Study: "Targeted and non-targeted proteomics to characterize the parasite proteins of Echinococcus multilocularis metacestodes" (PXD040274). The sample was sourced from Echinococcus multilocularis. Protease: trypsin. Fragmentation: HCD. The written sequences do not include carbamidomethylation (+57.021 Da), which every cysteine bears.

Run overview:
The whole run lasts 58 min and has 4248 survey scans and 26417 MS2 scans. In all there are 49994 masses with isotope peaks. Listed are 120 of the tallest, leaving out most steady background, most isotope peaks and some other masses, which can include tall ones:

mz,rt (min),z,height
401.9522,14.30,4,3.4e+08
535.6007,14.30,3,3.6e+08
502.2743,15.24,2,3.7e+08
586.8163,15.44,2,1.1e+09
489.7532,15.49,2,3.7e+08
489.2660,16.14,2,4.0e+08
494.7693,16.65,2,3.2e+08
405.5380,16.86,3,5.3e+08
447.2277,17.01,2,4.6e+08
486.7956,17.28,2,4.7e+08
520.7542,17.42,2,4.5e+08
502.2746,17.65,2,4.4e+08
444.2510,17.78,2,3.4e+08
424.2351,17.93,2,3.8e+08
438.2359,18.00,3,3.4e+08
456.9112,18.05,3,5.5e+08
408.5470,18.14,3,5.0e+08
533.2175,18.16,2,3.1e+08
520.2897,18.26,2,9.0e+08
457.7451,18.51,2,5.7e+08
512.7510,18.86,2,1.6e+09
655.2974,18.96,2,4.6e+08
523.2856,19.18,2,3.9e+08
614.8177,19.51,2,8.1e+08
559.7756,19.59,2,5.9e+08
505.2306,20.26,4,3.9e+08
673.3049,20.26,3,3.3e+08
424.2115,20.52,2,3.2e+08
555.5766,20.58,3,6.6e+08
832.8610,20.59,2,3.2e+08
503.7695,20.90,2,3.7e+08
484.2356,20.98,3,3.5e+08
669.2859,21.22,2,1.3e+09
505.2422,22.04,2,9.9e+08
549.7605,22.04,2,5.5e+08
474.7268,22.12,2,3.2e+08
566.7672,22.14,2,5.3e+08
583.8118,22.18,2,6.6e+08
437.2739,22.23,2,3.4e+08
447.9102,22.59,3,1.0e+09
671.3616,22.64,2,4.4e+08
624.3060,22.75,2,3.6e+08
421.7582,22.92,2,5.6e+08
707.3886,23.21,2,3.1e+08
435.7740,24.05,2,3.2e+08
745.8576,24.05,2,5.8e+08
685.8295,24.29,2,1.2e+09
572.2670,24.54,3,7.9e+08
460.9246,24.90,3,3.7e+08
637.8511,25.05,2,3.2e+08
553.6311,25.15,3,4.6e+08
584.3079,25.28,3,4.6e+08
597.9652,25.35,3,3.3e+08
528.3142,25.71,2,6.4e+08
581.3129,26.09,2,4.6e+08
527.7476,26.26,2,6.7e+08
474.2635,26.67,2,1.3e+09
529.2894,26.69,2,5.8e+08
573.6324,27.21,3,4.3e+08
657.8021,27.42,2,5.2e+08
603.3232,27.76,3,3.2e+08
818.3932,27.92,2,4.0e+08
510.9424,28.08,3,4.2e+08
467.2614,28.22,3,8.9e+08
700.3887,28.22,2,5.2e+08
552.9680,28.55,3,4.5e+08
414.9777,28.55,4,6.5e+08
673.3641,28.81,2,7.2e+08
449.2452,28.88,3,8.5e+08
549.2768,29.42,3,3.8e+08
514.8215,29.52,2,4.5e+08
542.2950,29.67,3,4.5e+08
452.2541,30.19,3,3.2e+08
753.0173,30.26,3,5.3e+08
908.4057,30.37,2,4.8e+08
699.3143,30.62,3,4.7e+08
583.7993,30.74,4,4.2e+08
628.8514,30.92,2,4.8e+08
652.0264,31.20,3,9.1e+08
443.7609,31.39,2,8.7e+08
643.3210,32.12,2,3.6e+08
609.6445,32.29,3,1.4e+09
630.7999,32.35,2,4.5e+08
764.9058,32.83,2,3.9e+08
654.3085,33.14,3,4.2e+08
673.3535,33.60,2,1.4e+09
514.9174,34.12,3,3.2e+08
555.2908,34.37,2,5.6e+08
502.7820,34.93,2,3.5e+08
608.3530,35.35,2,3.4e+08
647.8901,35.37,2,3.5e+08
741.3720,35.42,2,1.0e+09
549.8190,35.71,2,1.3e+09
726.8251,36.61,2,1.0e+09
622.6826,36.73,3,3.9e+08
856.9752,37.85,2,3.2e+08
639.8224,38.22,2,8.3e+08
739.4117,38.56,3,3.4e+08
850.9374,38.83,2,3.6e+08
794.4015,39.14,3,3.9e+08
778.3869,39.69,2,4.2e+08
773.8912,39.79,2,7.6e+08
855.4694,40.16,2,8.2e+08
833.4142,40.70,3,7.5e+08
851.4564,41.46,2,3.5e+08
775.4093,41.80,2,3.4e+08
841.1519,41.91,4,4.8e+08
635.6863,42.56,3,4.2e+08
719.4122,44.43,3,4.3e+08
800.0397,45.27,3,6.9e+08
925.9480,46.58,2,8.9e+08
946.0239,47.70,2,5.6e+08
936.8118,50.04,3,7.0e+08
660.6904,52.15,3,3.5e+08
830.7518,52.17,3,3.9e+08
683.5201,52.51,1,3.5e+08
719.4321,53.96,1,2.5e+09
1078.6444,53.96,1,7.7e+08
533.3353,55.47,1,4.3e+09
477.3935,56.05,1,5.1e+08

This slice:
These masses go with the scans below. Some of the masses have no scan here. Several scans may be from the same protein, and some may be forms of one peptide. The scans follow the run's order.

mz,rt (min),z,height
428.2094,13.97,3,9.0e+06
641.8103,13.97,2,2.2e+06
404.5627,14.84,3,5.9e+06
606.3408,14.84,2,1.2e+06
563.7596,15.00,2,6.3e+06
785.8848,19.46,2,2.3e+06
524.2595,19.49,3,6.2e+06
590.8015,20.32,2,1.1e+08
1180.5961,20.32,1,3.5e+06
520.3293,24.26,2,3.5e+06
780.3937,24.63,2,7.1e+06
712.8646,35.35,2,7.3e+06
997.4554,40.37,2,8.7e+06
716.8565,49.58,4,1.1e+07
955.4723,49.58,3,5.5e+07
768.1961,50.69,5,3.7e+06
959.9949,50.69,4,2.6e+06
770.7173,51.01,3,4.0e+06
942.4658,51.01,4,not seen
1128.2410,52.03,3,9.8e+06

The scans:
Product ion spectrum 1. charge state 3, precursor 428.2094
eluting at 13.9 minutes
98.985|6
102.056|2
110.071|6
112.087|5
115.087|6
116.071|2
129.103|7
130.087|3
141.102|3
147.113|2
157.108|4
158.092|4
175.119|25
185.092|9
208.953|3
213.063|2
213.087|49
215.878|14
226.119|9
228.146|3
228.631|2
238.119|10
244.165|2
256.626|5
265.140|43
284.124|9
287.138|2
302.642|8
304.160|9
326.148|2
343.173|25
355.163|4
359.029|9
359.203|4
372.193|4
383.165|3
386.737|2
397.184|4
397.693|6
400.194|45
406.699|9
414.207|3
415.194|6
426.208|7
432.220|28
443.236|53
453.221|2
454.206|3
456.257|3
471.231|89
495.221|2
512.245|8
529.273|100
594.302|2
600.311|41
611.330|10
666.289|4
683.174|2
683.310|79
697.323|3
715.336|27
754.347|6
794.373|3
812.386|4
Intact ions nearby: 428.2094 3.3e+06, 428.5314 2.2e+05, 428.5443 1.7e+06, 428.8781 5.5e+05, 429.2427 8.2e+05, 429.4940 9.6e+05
Assignment: RADGAPDAPQER, 99%
Peak identities:
ion	m/z
imm(E)	102.056
imm(R-NH3)	112.087
y(1)-H2O+	157.108
y(1)-NH3+	158.092
y(1)+	175.119
internal PD-CO	185.092
internal PD	213.087
internal PQ	226.119
b(2)+	228.146
y(4)-NH3++	256.626
y(4)++	265.140
internal APD	284.124
y(2)-NH3+	287.138
y(2)+	304.160
b(3)-NH3+	326.148
b(3)+	343.173
internal PQE	355.163
b(4)-NH3+	383.165
y(7)-H2O++	397.693
b(4)+	400.194
y(7)++	406.699
y(3)-H2O+	414.207
y(3)-NH3+	415.194
b(9)++	426.208
y(3)+	432.220
a(5)+	443.236
b(5)-H2O+	453.221
b(5)-NH3+	454.206
b(5)+	471.231
y(4)-NH3+	512.245
y(4)+	529.273
y(5)+	600.311
b(7)-NH3+	666.289
b(7)+	683.310
y(6)-H2O+	697.323
y(6)+	715.336
b(8)+	754.347
y(7)-H2O+	794.373
y(7)+	812.386

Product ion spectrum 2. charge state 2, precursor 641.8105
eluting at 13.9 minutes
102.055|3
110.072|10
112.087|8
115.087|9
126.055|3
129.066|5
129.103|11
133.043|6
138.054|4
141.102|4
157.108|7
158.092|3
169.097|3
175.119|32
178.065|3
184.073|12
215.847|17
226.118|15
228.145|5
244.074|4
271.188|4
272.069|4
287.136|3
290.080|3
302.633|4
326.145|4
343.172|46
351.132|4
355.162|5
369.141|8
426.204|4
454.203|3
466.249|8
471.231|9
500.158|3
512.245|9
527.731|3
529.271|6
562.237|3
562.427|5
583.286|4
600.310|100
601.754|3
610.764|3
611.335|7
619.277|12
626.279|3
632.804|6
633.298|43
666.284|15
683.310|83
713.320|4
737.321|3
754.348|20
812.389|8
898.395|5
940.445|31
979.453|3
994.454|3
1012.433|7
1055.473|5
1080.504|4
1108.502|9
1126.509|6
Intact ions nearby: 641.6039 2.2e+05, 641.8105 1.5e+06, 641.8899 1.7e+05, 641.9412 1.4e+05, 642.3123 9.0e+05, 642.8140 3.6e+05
The same neutral mass as scan 1, in a different charge state and at about the same time. The peaks in common include scan 1's b(5)+, b(7)+, b(8)+, b(9)++, y(1)+, y(4)+, y(5)+ and y(7)+.
Assignment: RADGAPDAPQER, 99%
Peak identities:
ion	m/z
imm(E)	102.055
imm(R-NH3)	112.087
internal GA	129.066
internal AP-CO	141.102
y(1)-H2O+	157.108
y(1)-NH3+	158.092
internal AP	169.097
y(1)+	175.119
internal PQ	226.118
b(2)+	228.145
y(2)-NH3+	287.136
b(3)-NH3+	326.145
b(3)+	343.172
internal PQE	355.162
b(9)++	426.204
b(5)-NH3+	454.203
b(5)+	471.231
y(4)-NH3+	512.245
y(4)+	529.271
y(5)-NH3+	583.286
y(5)+	600.310
prec-H2O++	632.804
prec-NH3++	633.298
b(7)-NH3+	666.284
b(7)+	683.310
b(8)-NH3+	737.321
b(8)+	754.348
y(7)+	812.389
y(9)+	940.445
b(10)+	979.453
y(10)+	1055.473
a(11)+	1080.504
b(11)+	1108.502
y(11)+	1126.509

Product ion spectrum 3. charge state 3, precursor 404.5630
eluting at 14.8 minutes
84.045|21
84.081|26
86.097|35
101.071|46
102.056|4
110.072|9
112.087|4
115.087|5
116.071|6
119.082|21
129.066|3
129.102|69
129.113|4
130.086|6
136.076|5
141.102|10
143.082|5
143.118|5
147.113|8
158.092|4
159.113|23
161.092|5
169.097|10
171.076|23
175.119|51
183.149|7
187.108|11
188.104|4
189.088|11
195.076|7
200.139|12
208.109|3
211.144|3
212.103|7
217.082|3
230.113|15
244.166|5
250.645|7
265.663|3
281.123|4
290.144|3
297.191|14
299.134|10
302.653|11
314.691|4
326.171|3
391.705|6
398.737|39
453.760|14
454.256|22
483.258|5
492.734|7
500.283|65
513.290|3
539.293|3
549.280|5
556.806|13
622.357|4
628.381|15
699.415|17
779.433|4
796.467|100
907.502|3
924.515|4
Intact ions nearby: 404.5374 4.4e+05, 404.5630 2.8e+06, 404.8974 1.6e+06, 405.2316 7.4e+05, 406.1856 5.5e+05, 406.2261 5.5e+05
Assignment: VSTQPAKPIDR, 99%
Peak identities:
ion	m/z
imm(Q-NH3)	84.045
imm(K-NH3)	84.081
imm(L/I)	86.097
imm(Q)	101.071
imm(R-NH3)	112.087
imm(R)	129.113
y(1)-NH3+	158.092
a(2)+	159.113
internal ST-CO	161.092
b(2)-H2O+	169.097
internal ST-H2O	171.076
y(1)+	175.119
internal PI-CO	183.149
b(2)+	187.108
internal ST	189.088
internal AK	200.139
internal PI	211.144
internal TQ-H2O	212.103
internal TQ	230.113
y(4)++	250.645
y(2)+	290.144
internal PAK	297.191
y(5)++	314.691
internal PID	326.171
y(7)++	398.737
y(8)-H2O++	453.760
y(8)-NH3++	454.256
y(4)-NH3+	483.258
y(4)+	500.283
y(9)++	513.290
y(10)++	556.806
internal PAKPID	622.357
y(5)+	628.381
y(6)+	699.415
y(7)-NH3+	779.433
y(7)+	796.467
y(8)-NH3+	907.502

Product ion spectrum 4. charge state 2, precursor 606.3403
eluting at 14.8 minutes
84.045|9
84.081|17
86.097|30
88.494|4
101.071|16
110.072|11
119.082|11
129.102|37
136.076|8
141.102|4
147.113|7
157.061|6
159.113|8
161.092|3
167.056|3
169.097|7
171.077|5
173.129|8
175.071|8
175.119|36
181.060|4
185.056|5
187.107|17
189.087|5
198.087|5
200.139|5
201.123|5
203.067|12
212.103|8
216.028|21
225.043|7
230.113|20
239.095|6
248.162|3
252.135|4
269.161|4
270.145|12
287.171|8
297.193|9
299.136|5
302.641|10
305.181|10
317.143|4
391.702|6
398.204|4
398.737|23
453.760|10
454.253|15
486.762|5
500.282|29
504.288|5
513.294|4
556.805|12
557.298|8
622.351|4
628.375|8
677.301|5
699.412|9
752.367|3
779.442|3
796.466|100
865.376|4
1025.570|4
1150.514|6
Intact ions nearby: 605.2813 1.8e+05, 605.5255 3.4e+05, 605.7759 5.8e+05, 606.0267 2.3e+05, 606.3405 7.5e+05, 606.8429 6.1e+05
Same neutral mass as scan 3, in a different charge state and at about the same time. Shared peaks include scan 3's y(1)+, y(4)+, y(5)+, y(6)+, y(7)+, y(7)++, y(9)++ and y(10)++.
Assignment: VSTQPAKPIDR, 99%
Peak identities:
ion	m/z
imm(Q-NH3)	84.045
imm(K-NH3)	84.081
imm(L/I)	86.097
imm(Q)	101.071
a(2)+	159.113
internal ST-CO	161.092
b(2)-H2O+	169.097
internal ST-H2O	171.077
y(1)+	175.119
b(2)+	187.107
internal ST	189.087
internal AK	200.139
internal TQ-H2O	212.103
internal TQ	230.113
b(3)-H2O+	270.145
internal PAK	297.193
internal STQ-H2O	299.136
internal STQ	317.143
b(4)-H2O+	398.204
y(7)++	398.737
y(8)-H2O++	453.760
y(8)-NH3++	454.253
y(4)+	500.282
y(9)-H2O++	504.288
y(9)++	513.294
y(10)++	556.805
internal PAKPID	622.351
y(5)+	628.375
y(6)+	699.412
y(7)-NH3+	779.442
y(7)+	796.466
y(9)+	1025.570

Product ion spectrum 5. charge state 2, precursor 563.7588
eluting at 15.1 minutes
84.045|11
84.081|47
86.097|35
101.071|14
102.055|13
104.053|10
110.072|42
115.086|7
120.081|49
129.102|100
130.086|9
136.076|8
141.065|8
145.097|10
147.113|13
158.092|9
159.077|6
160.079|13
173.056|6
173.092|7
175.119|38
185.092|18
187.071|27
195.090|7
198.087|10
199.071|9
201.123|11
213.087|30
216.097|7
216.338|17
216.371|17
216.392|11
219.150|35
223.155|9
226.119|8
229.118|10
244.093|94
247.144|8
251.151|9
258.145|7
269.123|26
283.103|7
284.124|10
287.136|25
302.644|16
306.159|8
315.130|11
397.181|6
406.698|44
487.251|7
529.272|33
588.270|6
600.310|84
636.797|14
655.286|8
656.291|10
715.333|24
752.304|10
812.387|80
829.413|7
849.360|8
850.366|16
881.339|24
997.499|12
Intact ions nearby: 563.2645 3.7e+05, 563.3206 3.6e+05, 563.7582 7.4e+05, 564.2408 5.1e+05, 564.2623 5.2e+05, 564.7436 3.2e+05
Compared with scan 1, this peptide measures about 156.10 Da lighter. The peaks in common include scan 1's y(1)+, y(4)+, y(5)+, y(6)+, y(7)+ and y(7)++. Shifted by that mass: scan 1's b(3)+ to 187.071 (b(2)+ here), b(4)+ to 244.093 (b(3)+ here), b(5)+ to 315.130 (b(4)+ here).
Assignment: ADGAPDAPQER, 99%
Peak identities:
ion	m/z
imm(E-H2O)	84.045
imm(Q)	101.071
imm(E)	102.055
y(1)-NH3+	158.092
a(2)+	159.077
y(1)+	175.119
b(2)+	187.071
a(3)+	216.097
internal GAP	226.119
b(3)+	244.093
internal APD	284.124
y(2)-NH3+	287.136
b(4)+	315.130
y(7)++	406.698
y(4)+	529.272
y(5)+	600.310
y(6)+	715.333
y(7)+	812.387

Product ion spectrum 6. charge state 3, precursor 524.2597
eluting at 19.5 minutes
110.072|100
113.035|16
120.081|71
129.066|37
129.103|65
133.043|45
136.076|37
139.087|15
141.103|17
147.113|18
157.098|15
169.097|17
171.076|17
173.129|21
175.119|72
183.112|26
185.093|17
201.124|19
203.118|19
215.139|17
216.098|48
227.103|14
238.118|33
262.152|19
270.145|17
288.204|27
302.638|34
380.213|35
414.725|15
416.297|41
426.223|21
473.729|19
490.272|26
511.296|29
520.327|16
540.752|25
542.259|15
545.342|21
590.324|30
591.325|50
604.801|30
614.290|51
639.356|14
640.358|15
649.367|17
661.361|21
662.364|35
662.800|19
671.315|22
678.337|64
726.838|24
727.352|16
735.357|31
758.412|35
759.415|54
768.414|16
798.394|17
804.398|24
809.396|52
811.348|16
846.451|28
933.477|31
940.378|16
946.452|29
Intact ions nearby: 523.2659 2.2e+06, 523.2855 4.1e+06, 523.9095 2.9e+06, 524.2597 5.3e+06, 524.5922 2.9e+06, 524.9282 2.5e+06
Assignment: TNFNDRYDEIRK, 99%
Peak identities:
ion	m/z
imm(F)	120.081
y(1)-H2O+	129.103
imm(Y)	136.076
y(1)+	147.113
b(2)+	216.098
y(3)+	416.297
y(7)++	490.272
y(4)+	545.342
y(9)++	604.801
y(10)++	678.337
y(11)-NH3++	726.838
y(11)++	735.357

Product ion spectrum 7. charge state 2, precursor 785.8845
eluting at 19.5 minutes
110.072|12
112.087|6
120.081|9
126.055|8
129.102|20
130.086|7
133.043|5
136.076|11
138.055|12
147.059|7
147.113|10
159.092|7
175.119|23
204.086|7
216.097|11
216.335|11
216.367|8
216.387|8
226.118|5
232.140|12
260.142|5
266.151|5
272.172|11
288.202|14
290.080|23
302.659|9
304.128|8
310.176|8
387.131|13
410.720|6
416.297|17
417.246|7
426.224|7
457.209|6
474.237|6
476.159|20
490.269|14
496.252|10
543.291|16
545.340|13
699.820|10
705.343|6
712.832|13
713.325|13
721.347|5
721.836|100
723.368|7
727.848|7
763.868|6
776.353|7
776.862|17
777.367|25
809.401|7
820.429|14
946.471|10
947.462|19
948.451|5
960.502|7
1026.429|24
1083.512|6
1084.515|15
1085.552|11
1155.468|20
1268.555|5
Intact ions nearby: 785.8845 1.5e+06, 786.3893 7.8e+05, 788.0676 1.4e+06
The same neutral mass as scan 6, at another charge and at about the same time. Shared peaks include scan 6's b(2)+, y(1)+, y(3)+, y(4)+ and y(7)++.
Assignment: TNFNDRYDEIRK, 99%
Peak identities:
ion	m/z
imm(R-NH3)	112.087
imm(F)	120.081
y(1)-H2O+	129.102
y(1)-NH3+	130.086
imm(Y)	136.076
y(1)+	147.113
b(2)+	216.097
y(3)+	416.297
y(7)++	490.269
y(4)+	545.340
b(11)++	712.832
prec-NH3++	777.367
b(8)+	1026.429
b(9)+	1155.468
b(10)+	1268.555

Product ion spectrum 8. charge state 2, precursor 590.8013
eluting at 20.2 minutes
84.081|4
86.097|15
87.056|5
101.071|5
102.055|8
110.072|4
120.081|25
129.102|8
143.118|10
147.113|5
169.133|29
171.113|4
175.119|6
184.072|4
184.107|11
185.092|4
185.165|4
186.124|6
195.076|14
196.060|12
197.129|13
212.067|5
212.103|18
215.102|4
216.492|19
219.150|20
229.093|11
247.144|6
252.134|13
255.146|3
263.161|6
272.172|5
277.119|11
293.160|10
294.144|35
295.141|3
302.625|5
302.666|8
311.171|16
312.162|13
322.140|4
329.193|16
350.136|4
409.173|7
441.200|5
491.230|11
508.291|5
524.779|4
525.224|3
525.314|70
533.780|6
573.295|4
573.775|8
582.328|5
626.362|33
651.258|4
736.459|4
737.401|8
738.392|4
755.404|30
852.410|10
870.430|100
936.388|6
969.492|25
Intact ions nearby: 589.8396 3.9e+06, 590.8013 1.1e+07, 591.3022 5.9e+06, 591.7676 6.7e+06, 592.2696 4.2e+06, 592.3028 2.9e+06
Assignment: NPVDETPVGPR, 99%
Peak identities:
ion	m/z
a(1)+	87.056
imm(E)	102.055
internal PV-CO	169.133
y(1)+	175.119
a(2)+	184.107
b(2)-NH3+	195.076
internal PV	197.129
b(2)+	212.103
internal VD	215.102
y(2)-NH3+	255.146
y(5)++	263.161
y(2)+	272.172
b(3)-H2O+	293.160
b(3)-NH3+	294.144
b(3)+	311.171
y(3)+	329.193
b(4)-NH3+	409.173
internal PVDE	441.200
y(5)-NH3+	508.291
y(10)-H2O++	524.779
y(5)+	525.314
y(10)++	533.780
y(6)+	626.362
y(7)+	755.404
b(8)+	852.410
y(8)+	870.430
y(9)+	969.492

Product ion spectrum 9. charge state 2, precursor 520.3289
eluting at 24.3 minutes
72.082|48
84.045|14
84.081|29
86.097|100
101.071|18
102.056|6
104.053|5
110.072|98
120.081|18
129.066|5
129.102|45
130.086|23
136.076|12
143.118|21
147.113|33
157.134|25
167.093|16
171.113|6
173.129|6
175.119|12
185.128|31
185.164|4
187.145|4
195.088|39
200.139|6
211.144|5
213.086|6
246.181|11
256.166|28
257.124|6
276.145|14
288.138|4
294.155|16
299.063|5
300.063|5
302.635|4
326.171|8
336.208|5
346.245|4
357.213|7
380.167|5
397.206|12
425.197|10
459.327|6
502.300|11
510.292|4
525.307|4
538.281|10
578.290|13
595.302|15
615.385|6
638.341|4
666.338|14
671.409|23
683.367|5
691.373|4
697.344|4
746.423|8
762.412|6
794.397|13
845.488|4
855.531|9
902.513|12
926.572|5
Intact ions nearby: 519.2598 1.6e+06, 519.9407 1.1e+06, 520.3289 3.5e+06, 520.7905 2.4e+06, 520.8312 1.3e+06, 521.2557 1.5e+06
Assignment: IAALPDIAKK, 99%
Peak identities:
ion	m/z
imm(K-NH3)	84.081
imm(L/I)	86.097
y(1)-H2O+	129.102
y(1)-NH3+	130.086
y(1)+	147.113
a(2)+	157.134
b(2)+	185.128
b(3)+	256.166
internal LPD	326.171
y(6)++	336.208
y(3)+	346.245
internal ALPD	397.206
y(4)+	459.327
internal PDIAK	525.307
y(6)+	671.409
y(8)+	855.531
y(9)+	926.572
Likely also present: HGVMIGAQVK (2+), giving b(2)+ 195.088, y(2)+ 246.181, b(3)+ 294.155, b(4)+ 425.197, y(5)+ 502.300, b(5)+ 538.281, b(6)+ 595.302, y(6)+ 615.385, b(7)+ 666.338, y(7)+ 746.423, b(8)+ 794.397, y(8)+ 845.488, y(9)+ 902.513

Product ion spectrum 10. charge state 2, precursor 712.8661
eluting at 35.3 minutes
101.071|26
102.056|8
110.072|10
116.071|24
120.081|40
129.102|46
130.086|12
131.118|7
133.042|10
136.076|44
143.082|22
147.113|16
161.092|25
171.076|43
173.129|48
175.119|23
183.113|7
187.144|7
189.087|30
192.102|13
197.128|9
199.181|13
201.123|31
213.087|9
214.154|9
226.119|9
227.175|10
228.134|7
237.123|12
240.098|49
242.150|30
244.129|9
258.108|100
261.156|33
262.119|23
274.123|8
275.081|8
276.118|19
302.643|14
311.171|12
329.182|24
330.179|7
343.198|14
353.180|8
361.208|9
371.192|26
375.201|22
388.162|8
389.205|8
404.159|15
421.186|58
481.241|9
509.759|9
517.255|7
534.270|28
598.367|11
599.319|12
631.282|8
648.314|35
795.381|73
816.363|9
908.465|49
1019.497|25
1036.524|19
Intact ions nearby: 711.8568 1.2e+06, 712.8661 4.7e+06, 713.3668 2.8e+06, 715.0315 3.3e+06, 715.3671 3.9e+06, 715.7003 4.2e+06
Assignment: STSLQIFNLCNK, 99%
Peak identities:
ion	m/z
imm(Q)	101.071
imm(F)	120.081
y(1)-H2O+	129.102
y(1)-NH3+	130.086
imm(C(cam))	133.042
y(1)+	147.113
a(2)+	161.092
b(2)-H2O+	171.076
internal SL-CO	173.129
internal SL-H2O	183.113
b(2)+	189.087
internal SL	201.123
internal LQ-CO	214.154
internal NL	228.134
internal LQ	242.150
y(2)-NH3+	244.129
b(3)-H2O+	258.108
y(2)+	261.156
internal FN	262.119
internal LC	274.123
internal CN	275.081
b(3)+	276.118
internal SLQ-H2O	311.171
internal SLQ	329.182
a(4)+	361.208
b(4)-H2O+	371.192
internal IFN	375.201
internal NLC	388.162
b(4)+	389.205
y(3)-NH3+	404.159
y(3)+	421.186
y(4)+	534.270
y(5)-NH3+	631.282
y(5)+	648.314
y(6)+	795.381
y(7)+	908.465
y(8)-NH3+	1019.497
y(8)+	1036.524

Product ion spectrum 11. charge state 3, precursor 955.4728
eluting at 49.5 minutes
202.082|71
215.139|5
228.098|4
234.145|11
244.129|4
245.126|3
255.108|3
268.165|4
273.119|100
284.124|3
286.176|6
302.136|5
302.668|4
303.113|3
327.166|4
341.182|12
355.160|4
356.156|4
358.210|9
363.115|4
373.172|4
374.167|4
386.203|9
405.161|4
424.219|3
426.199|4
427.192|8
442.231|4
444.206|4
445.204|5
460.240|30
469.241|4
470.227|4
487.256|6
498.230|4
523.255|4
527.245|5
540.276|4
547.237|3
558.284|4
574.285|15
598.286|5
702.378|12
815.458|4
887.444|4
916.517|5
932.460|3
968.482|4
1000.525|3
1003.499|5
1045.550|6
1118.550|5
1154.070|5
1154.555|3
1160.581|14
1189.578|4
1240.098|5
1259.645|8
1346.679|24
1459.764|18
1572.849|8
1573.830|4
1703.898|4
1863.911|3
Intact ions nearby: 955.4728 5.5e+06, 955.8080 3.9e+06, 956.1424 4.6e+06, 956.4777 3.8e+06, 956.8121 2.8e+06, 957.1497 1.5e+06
Assignment: SNAITAATEAACMILSVDETIKNPESK, 99%
Peak identities:
ion	m/z
b(2)+	202.082
internal IT	215.139
y(2)+	234.145
internal TAA	244.129
a(3)+	245.126
b(3)-H2O+	255.108
internal AIT-H2O	268.165
b(3)+	273.119
internal ATE-H2O	284.124
internal AIT	286.176
internal ATE	302.136
internal AAC	303.113
a(4)+	358.210
internal ACM	363.115
internal AATE	373.172
b(4)+	386.203
internal CMI	405.161
y(4)-H2O+	442.231
y(4)+	460.240
b(5)-H2O+	469.241
b(5)-NH3+	470.227
b(5)+	487.256
b(6)-H2O+	540.276
b(6)+	558.284
y(5)+	574.285
y(6)+	702.378
y(7)+	815.458
y(8)+	916.517
y(16)++	932.460
y(18)++	1003.499
y(9)+	1045.550
y(20)++	1118.550
y(21)++	1154.070
y(10)+	1160.581
y(22)++	1189.578
y(23)++	1240.098
y(11)+	1259.645
y(12)+	1346.679
y(13)+	1459.764
y(14)+	1572.849
y(15)+	1703.898
y(16)+	1863.911

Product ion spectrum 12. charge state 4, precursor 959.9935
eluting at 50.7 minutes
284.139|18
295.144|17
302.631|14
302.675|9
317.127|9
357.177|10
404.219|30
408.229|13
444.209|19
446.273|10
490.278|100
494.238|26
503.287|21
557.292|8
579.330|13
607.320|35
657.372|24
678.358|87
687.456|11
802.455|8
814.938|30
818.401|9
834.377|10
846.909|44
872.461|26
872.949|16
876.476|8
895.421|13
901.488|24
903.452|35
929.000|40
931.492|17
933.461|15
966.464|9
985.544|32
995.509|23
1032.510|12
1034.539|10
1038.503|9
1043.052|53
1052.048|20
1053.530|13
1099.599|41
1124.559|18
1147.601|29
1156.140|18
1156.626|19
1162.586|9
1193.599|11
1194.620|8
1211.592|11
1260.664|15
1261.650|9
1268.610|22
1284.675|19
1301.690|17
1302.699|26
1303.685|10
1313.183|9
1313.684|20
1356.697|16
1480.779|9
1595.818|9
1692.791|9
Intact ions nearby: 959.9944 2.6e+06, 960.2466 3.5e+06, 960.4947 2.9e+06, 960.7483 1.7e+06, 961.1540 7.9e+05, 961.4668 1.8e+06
Assignment: DIQHLAPWYSGPCLLDIIDSLDKVERPVDAPFR picked at isotope +1, 99%
Peak identities:
ion	m/z
internal PW	284.139
b(3)+	357.177
y(4)+	490.278
b(4)+	494.238
a(5)+	579.330
b(5)+	607.320
y(11)++	657.372
b(6)+	678.358
y(14)++	814.938
y(15)++	872.461
y(16)++	929.000
y(17)++	985.544
y(18)-NH3++	1034.539
b(18)-NH3++	1038.503
y(18)++	1043.052
y(27)+++	1053.530
y(19)++	1099.599
b(9)+	1124.559
y(20)++	1156.140
b(10)+	1211.592
b(11)+	1268.610
y(22)++	1284.675
y(23)++	1313.183
y(23)++ iso1	1313.684
y(24)++	1356.697

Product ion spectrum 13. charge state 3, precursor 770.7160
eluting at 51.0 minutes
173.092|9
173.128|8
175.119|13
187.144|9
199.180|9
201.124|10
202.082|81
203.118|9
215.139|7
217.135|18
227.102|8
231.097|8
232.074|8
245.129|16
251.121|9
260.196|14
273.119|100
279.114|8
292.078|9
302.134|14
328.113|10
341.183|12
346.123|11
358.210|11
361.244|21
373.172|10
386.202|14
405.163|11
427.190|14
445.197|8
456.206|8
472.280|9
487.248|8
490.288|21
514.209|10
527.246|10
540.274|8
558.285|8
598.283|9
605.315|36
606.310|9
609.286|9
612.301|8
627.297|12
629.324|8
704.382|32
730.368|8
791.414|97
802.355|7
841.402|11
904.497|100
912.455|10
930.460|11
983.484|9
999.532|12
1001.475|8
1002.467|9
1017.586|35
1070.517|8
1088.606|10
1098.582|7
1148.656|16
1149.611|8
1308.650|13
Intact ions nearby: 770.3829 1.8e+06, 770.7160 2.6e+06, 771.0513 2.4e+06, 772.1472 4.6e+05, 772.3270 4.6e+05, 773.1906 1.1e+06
Assignment: SNAITAATEAACMILSVDETIK picked at isotope +1, 99%
Peak identities:
ion	m/z
internal TA	173.092
internal LS-CO	173.128
internal IT-CO	187.144
internal LS	201.124
b(2)+	202.082
internal IT	215.139
internal MI-CO	217.135
internal TE	231.097
internal AC	232.074
internal MI	245.129
y(2)+	260.196
b(3)+	273.119
internal CM	292.078
internal ATE	302.134
internal DET-H2O	328.113
internal DET	346.123
a(4)+	358.210
y(3)+	361.244
internal AATE	373.172
b(4)+	386.202
internal CMI	405.163
y(4)-H2O+	472.280
b(5)+	487.248
y(4)+	490.288
b(6)-H2O+	540.274
b(6)+	558.285
y(5)+	605.315
b(7)-NH3+	612.301
b(7)+	629.324
y(6)+	704.382
b(8)+	730.368
y(7)+	791.414
b(9)-H2O+	841.402
y(8)+	904.497
b(10)+	930.460
b(11)-H2O+	983.484
b(11)+	1001.475
y(9)+	1017.586
y(11)+	1308.650

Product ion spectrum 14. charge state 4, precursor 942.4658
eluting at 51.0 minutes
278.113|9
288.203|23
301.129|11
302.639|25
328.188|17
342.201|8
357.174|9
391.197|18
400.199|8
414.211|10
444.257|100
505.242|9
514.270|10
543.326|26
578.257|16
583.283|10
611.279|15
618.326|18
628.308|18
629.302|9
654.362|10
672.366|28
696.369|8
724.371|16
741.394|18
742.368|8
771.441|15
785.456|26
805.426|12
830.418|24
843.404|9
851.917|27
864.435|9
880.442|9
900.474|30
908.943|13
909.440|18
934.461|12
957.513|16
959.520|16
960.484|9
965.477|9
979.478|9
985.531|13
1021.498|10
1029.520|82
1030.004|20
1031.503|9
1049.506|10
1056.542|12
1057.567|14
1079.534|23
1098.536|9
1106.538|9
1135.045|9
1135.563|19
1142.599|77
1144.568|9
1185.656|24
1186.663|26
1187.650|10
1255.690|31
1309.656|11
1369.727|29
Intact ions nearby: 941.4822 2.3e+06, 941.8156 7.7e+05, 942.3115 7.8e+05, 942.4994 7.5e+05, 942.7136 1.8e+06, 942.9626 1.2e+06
Assignment: not identified

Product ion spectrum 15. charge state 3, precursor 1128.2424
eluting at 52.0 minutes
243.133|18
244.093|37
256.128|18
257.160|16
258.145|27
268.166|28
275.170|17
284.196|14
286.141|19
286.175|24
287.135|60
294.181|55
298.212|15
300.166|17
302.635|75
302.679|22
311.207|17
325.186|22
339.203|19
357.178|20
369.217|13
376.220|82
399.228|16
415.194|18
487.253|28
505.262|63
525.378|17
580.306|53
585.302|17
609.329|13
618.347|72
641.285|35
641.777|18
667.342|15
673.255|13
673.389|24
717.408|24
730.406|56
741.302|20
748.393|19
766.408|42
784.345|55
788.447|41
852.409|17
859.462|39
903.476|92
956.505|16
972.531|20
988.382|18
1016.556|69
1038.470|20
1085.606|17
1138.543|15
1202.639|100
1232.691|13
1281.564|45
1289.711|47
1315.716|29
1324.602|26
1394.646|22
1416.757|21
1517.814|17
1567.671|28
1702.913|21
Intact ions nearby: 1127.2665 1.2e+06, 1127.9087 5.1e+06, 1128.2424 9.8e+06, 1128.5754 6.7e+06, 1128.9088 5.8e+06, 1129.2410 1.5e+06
Assignment: no reliable match

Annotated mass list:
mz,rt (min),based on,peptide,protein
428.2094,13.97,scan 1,RADGAPDAPQER,60S ribosomal protein L7a (A0A068YD67)
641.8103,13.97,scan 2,RADGAPDAPQER,60S ribosomal protein L7a (A0A068YD67)
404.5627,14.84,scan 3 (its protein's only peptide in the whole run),VSTQPAKPIDR,Eukaryotic release factor 3 erfs (A0A068Y9V6) (rests on one peptide)
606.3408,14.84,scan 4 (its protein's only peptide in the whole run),VSTQPAKPIDR,Eukaryotic release factor 3 erfs (A0A068Y9V6) (rests on one peptide)
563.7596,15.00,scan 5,ADGAPDAPQER,60S ribosomal protein L7a (A0A068YD67)
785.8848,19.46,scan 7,TNFNDRYDEIRK,60S ribosomal protein L7a (A0A068YD67)
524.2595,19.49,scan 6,TNFNDRYDEIRK,60S ribosomal protein L7a (A0A068YD67)
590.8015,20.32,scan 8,NPVDETPVGPR,T-complex protein 1 subunit eta (A0A068Y841)
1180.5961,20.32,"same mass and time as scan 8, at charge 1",NPVDETPVGPR,T-complex protein 1 subunit eta (A0A068Y841)
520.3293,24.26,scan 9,IAALPDIAKK,60S ribosomal protein L7a (A0A068YD67)
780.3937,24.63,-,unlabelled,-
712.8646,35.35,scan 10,STSLQIFNLCNK,60S ribosomal protein L7a (A0A068YD67)
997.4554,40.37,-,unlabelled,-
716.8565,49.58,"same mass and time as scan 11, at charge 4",SNAITAATEAACMILSVDETIKNPESK,T-complex protein 1 subunit eta (A0A068Y841)
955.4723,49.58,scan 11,SNAITAATEAACMILSVDETIKNPESK,T-complex protein 1 subunit eta (A0A068Y841)
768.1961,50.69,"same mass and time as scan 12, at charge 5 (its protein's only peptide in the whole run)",DIQHLAPWYSGPCLLDIIDSLDKVERPVDAPFR picked at isotope +1,Eukaryotic release factor 3 erfs (A0A068Y9V6) (rests on one peptide)
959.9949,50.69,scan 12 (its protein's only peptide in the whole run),DIQHLAPWYSGPCLLDIIDSLDKVERPVDAPFR picked at isotope +1,Eukaryotic release factor 3 erfs (A0A068Y9V6) (rests on one peptide)
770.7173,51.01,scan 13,SNAITAATEAACMILSVDETIK picked at isotope +1,T-complex protein 1 subunit eta (A0A068Y841)
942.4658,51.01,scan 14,unlabelled,-
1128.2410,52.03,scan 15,unlabelled,-

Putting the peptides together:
- Scans 1, 2, 5, 6, 7, 9 and 10: 5 peptides of 60S ribosomal protein L7a (EmuJ_000887400, A0A068YD67). These scans cover residues 38-47, 121-132, 152-163 and 255-266 of its 297 residues.
- Scans 3, 4 and 12: 2 peptides of Eukaryotic release factor 3 erfs (A0A068Y9V6). These scans cover residues 308-318 and 539-571 of its 804 residues.
- Scans 8, 11 and 13: 3 peptides of T-complex protein 1 subunit eta (EmuJ_000576700, A0A068Y841). These scans cover residues 500-537 of its 550 residues.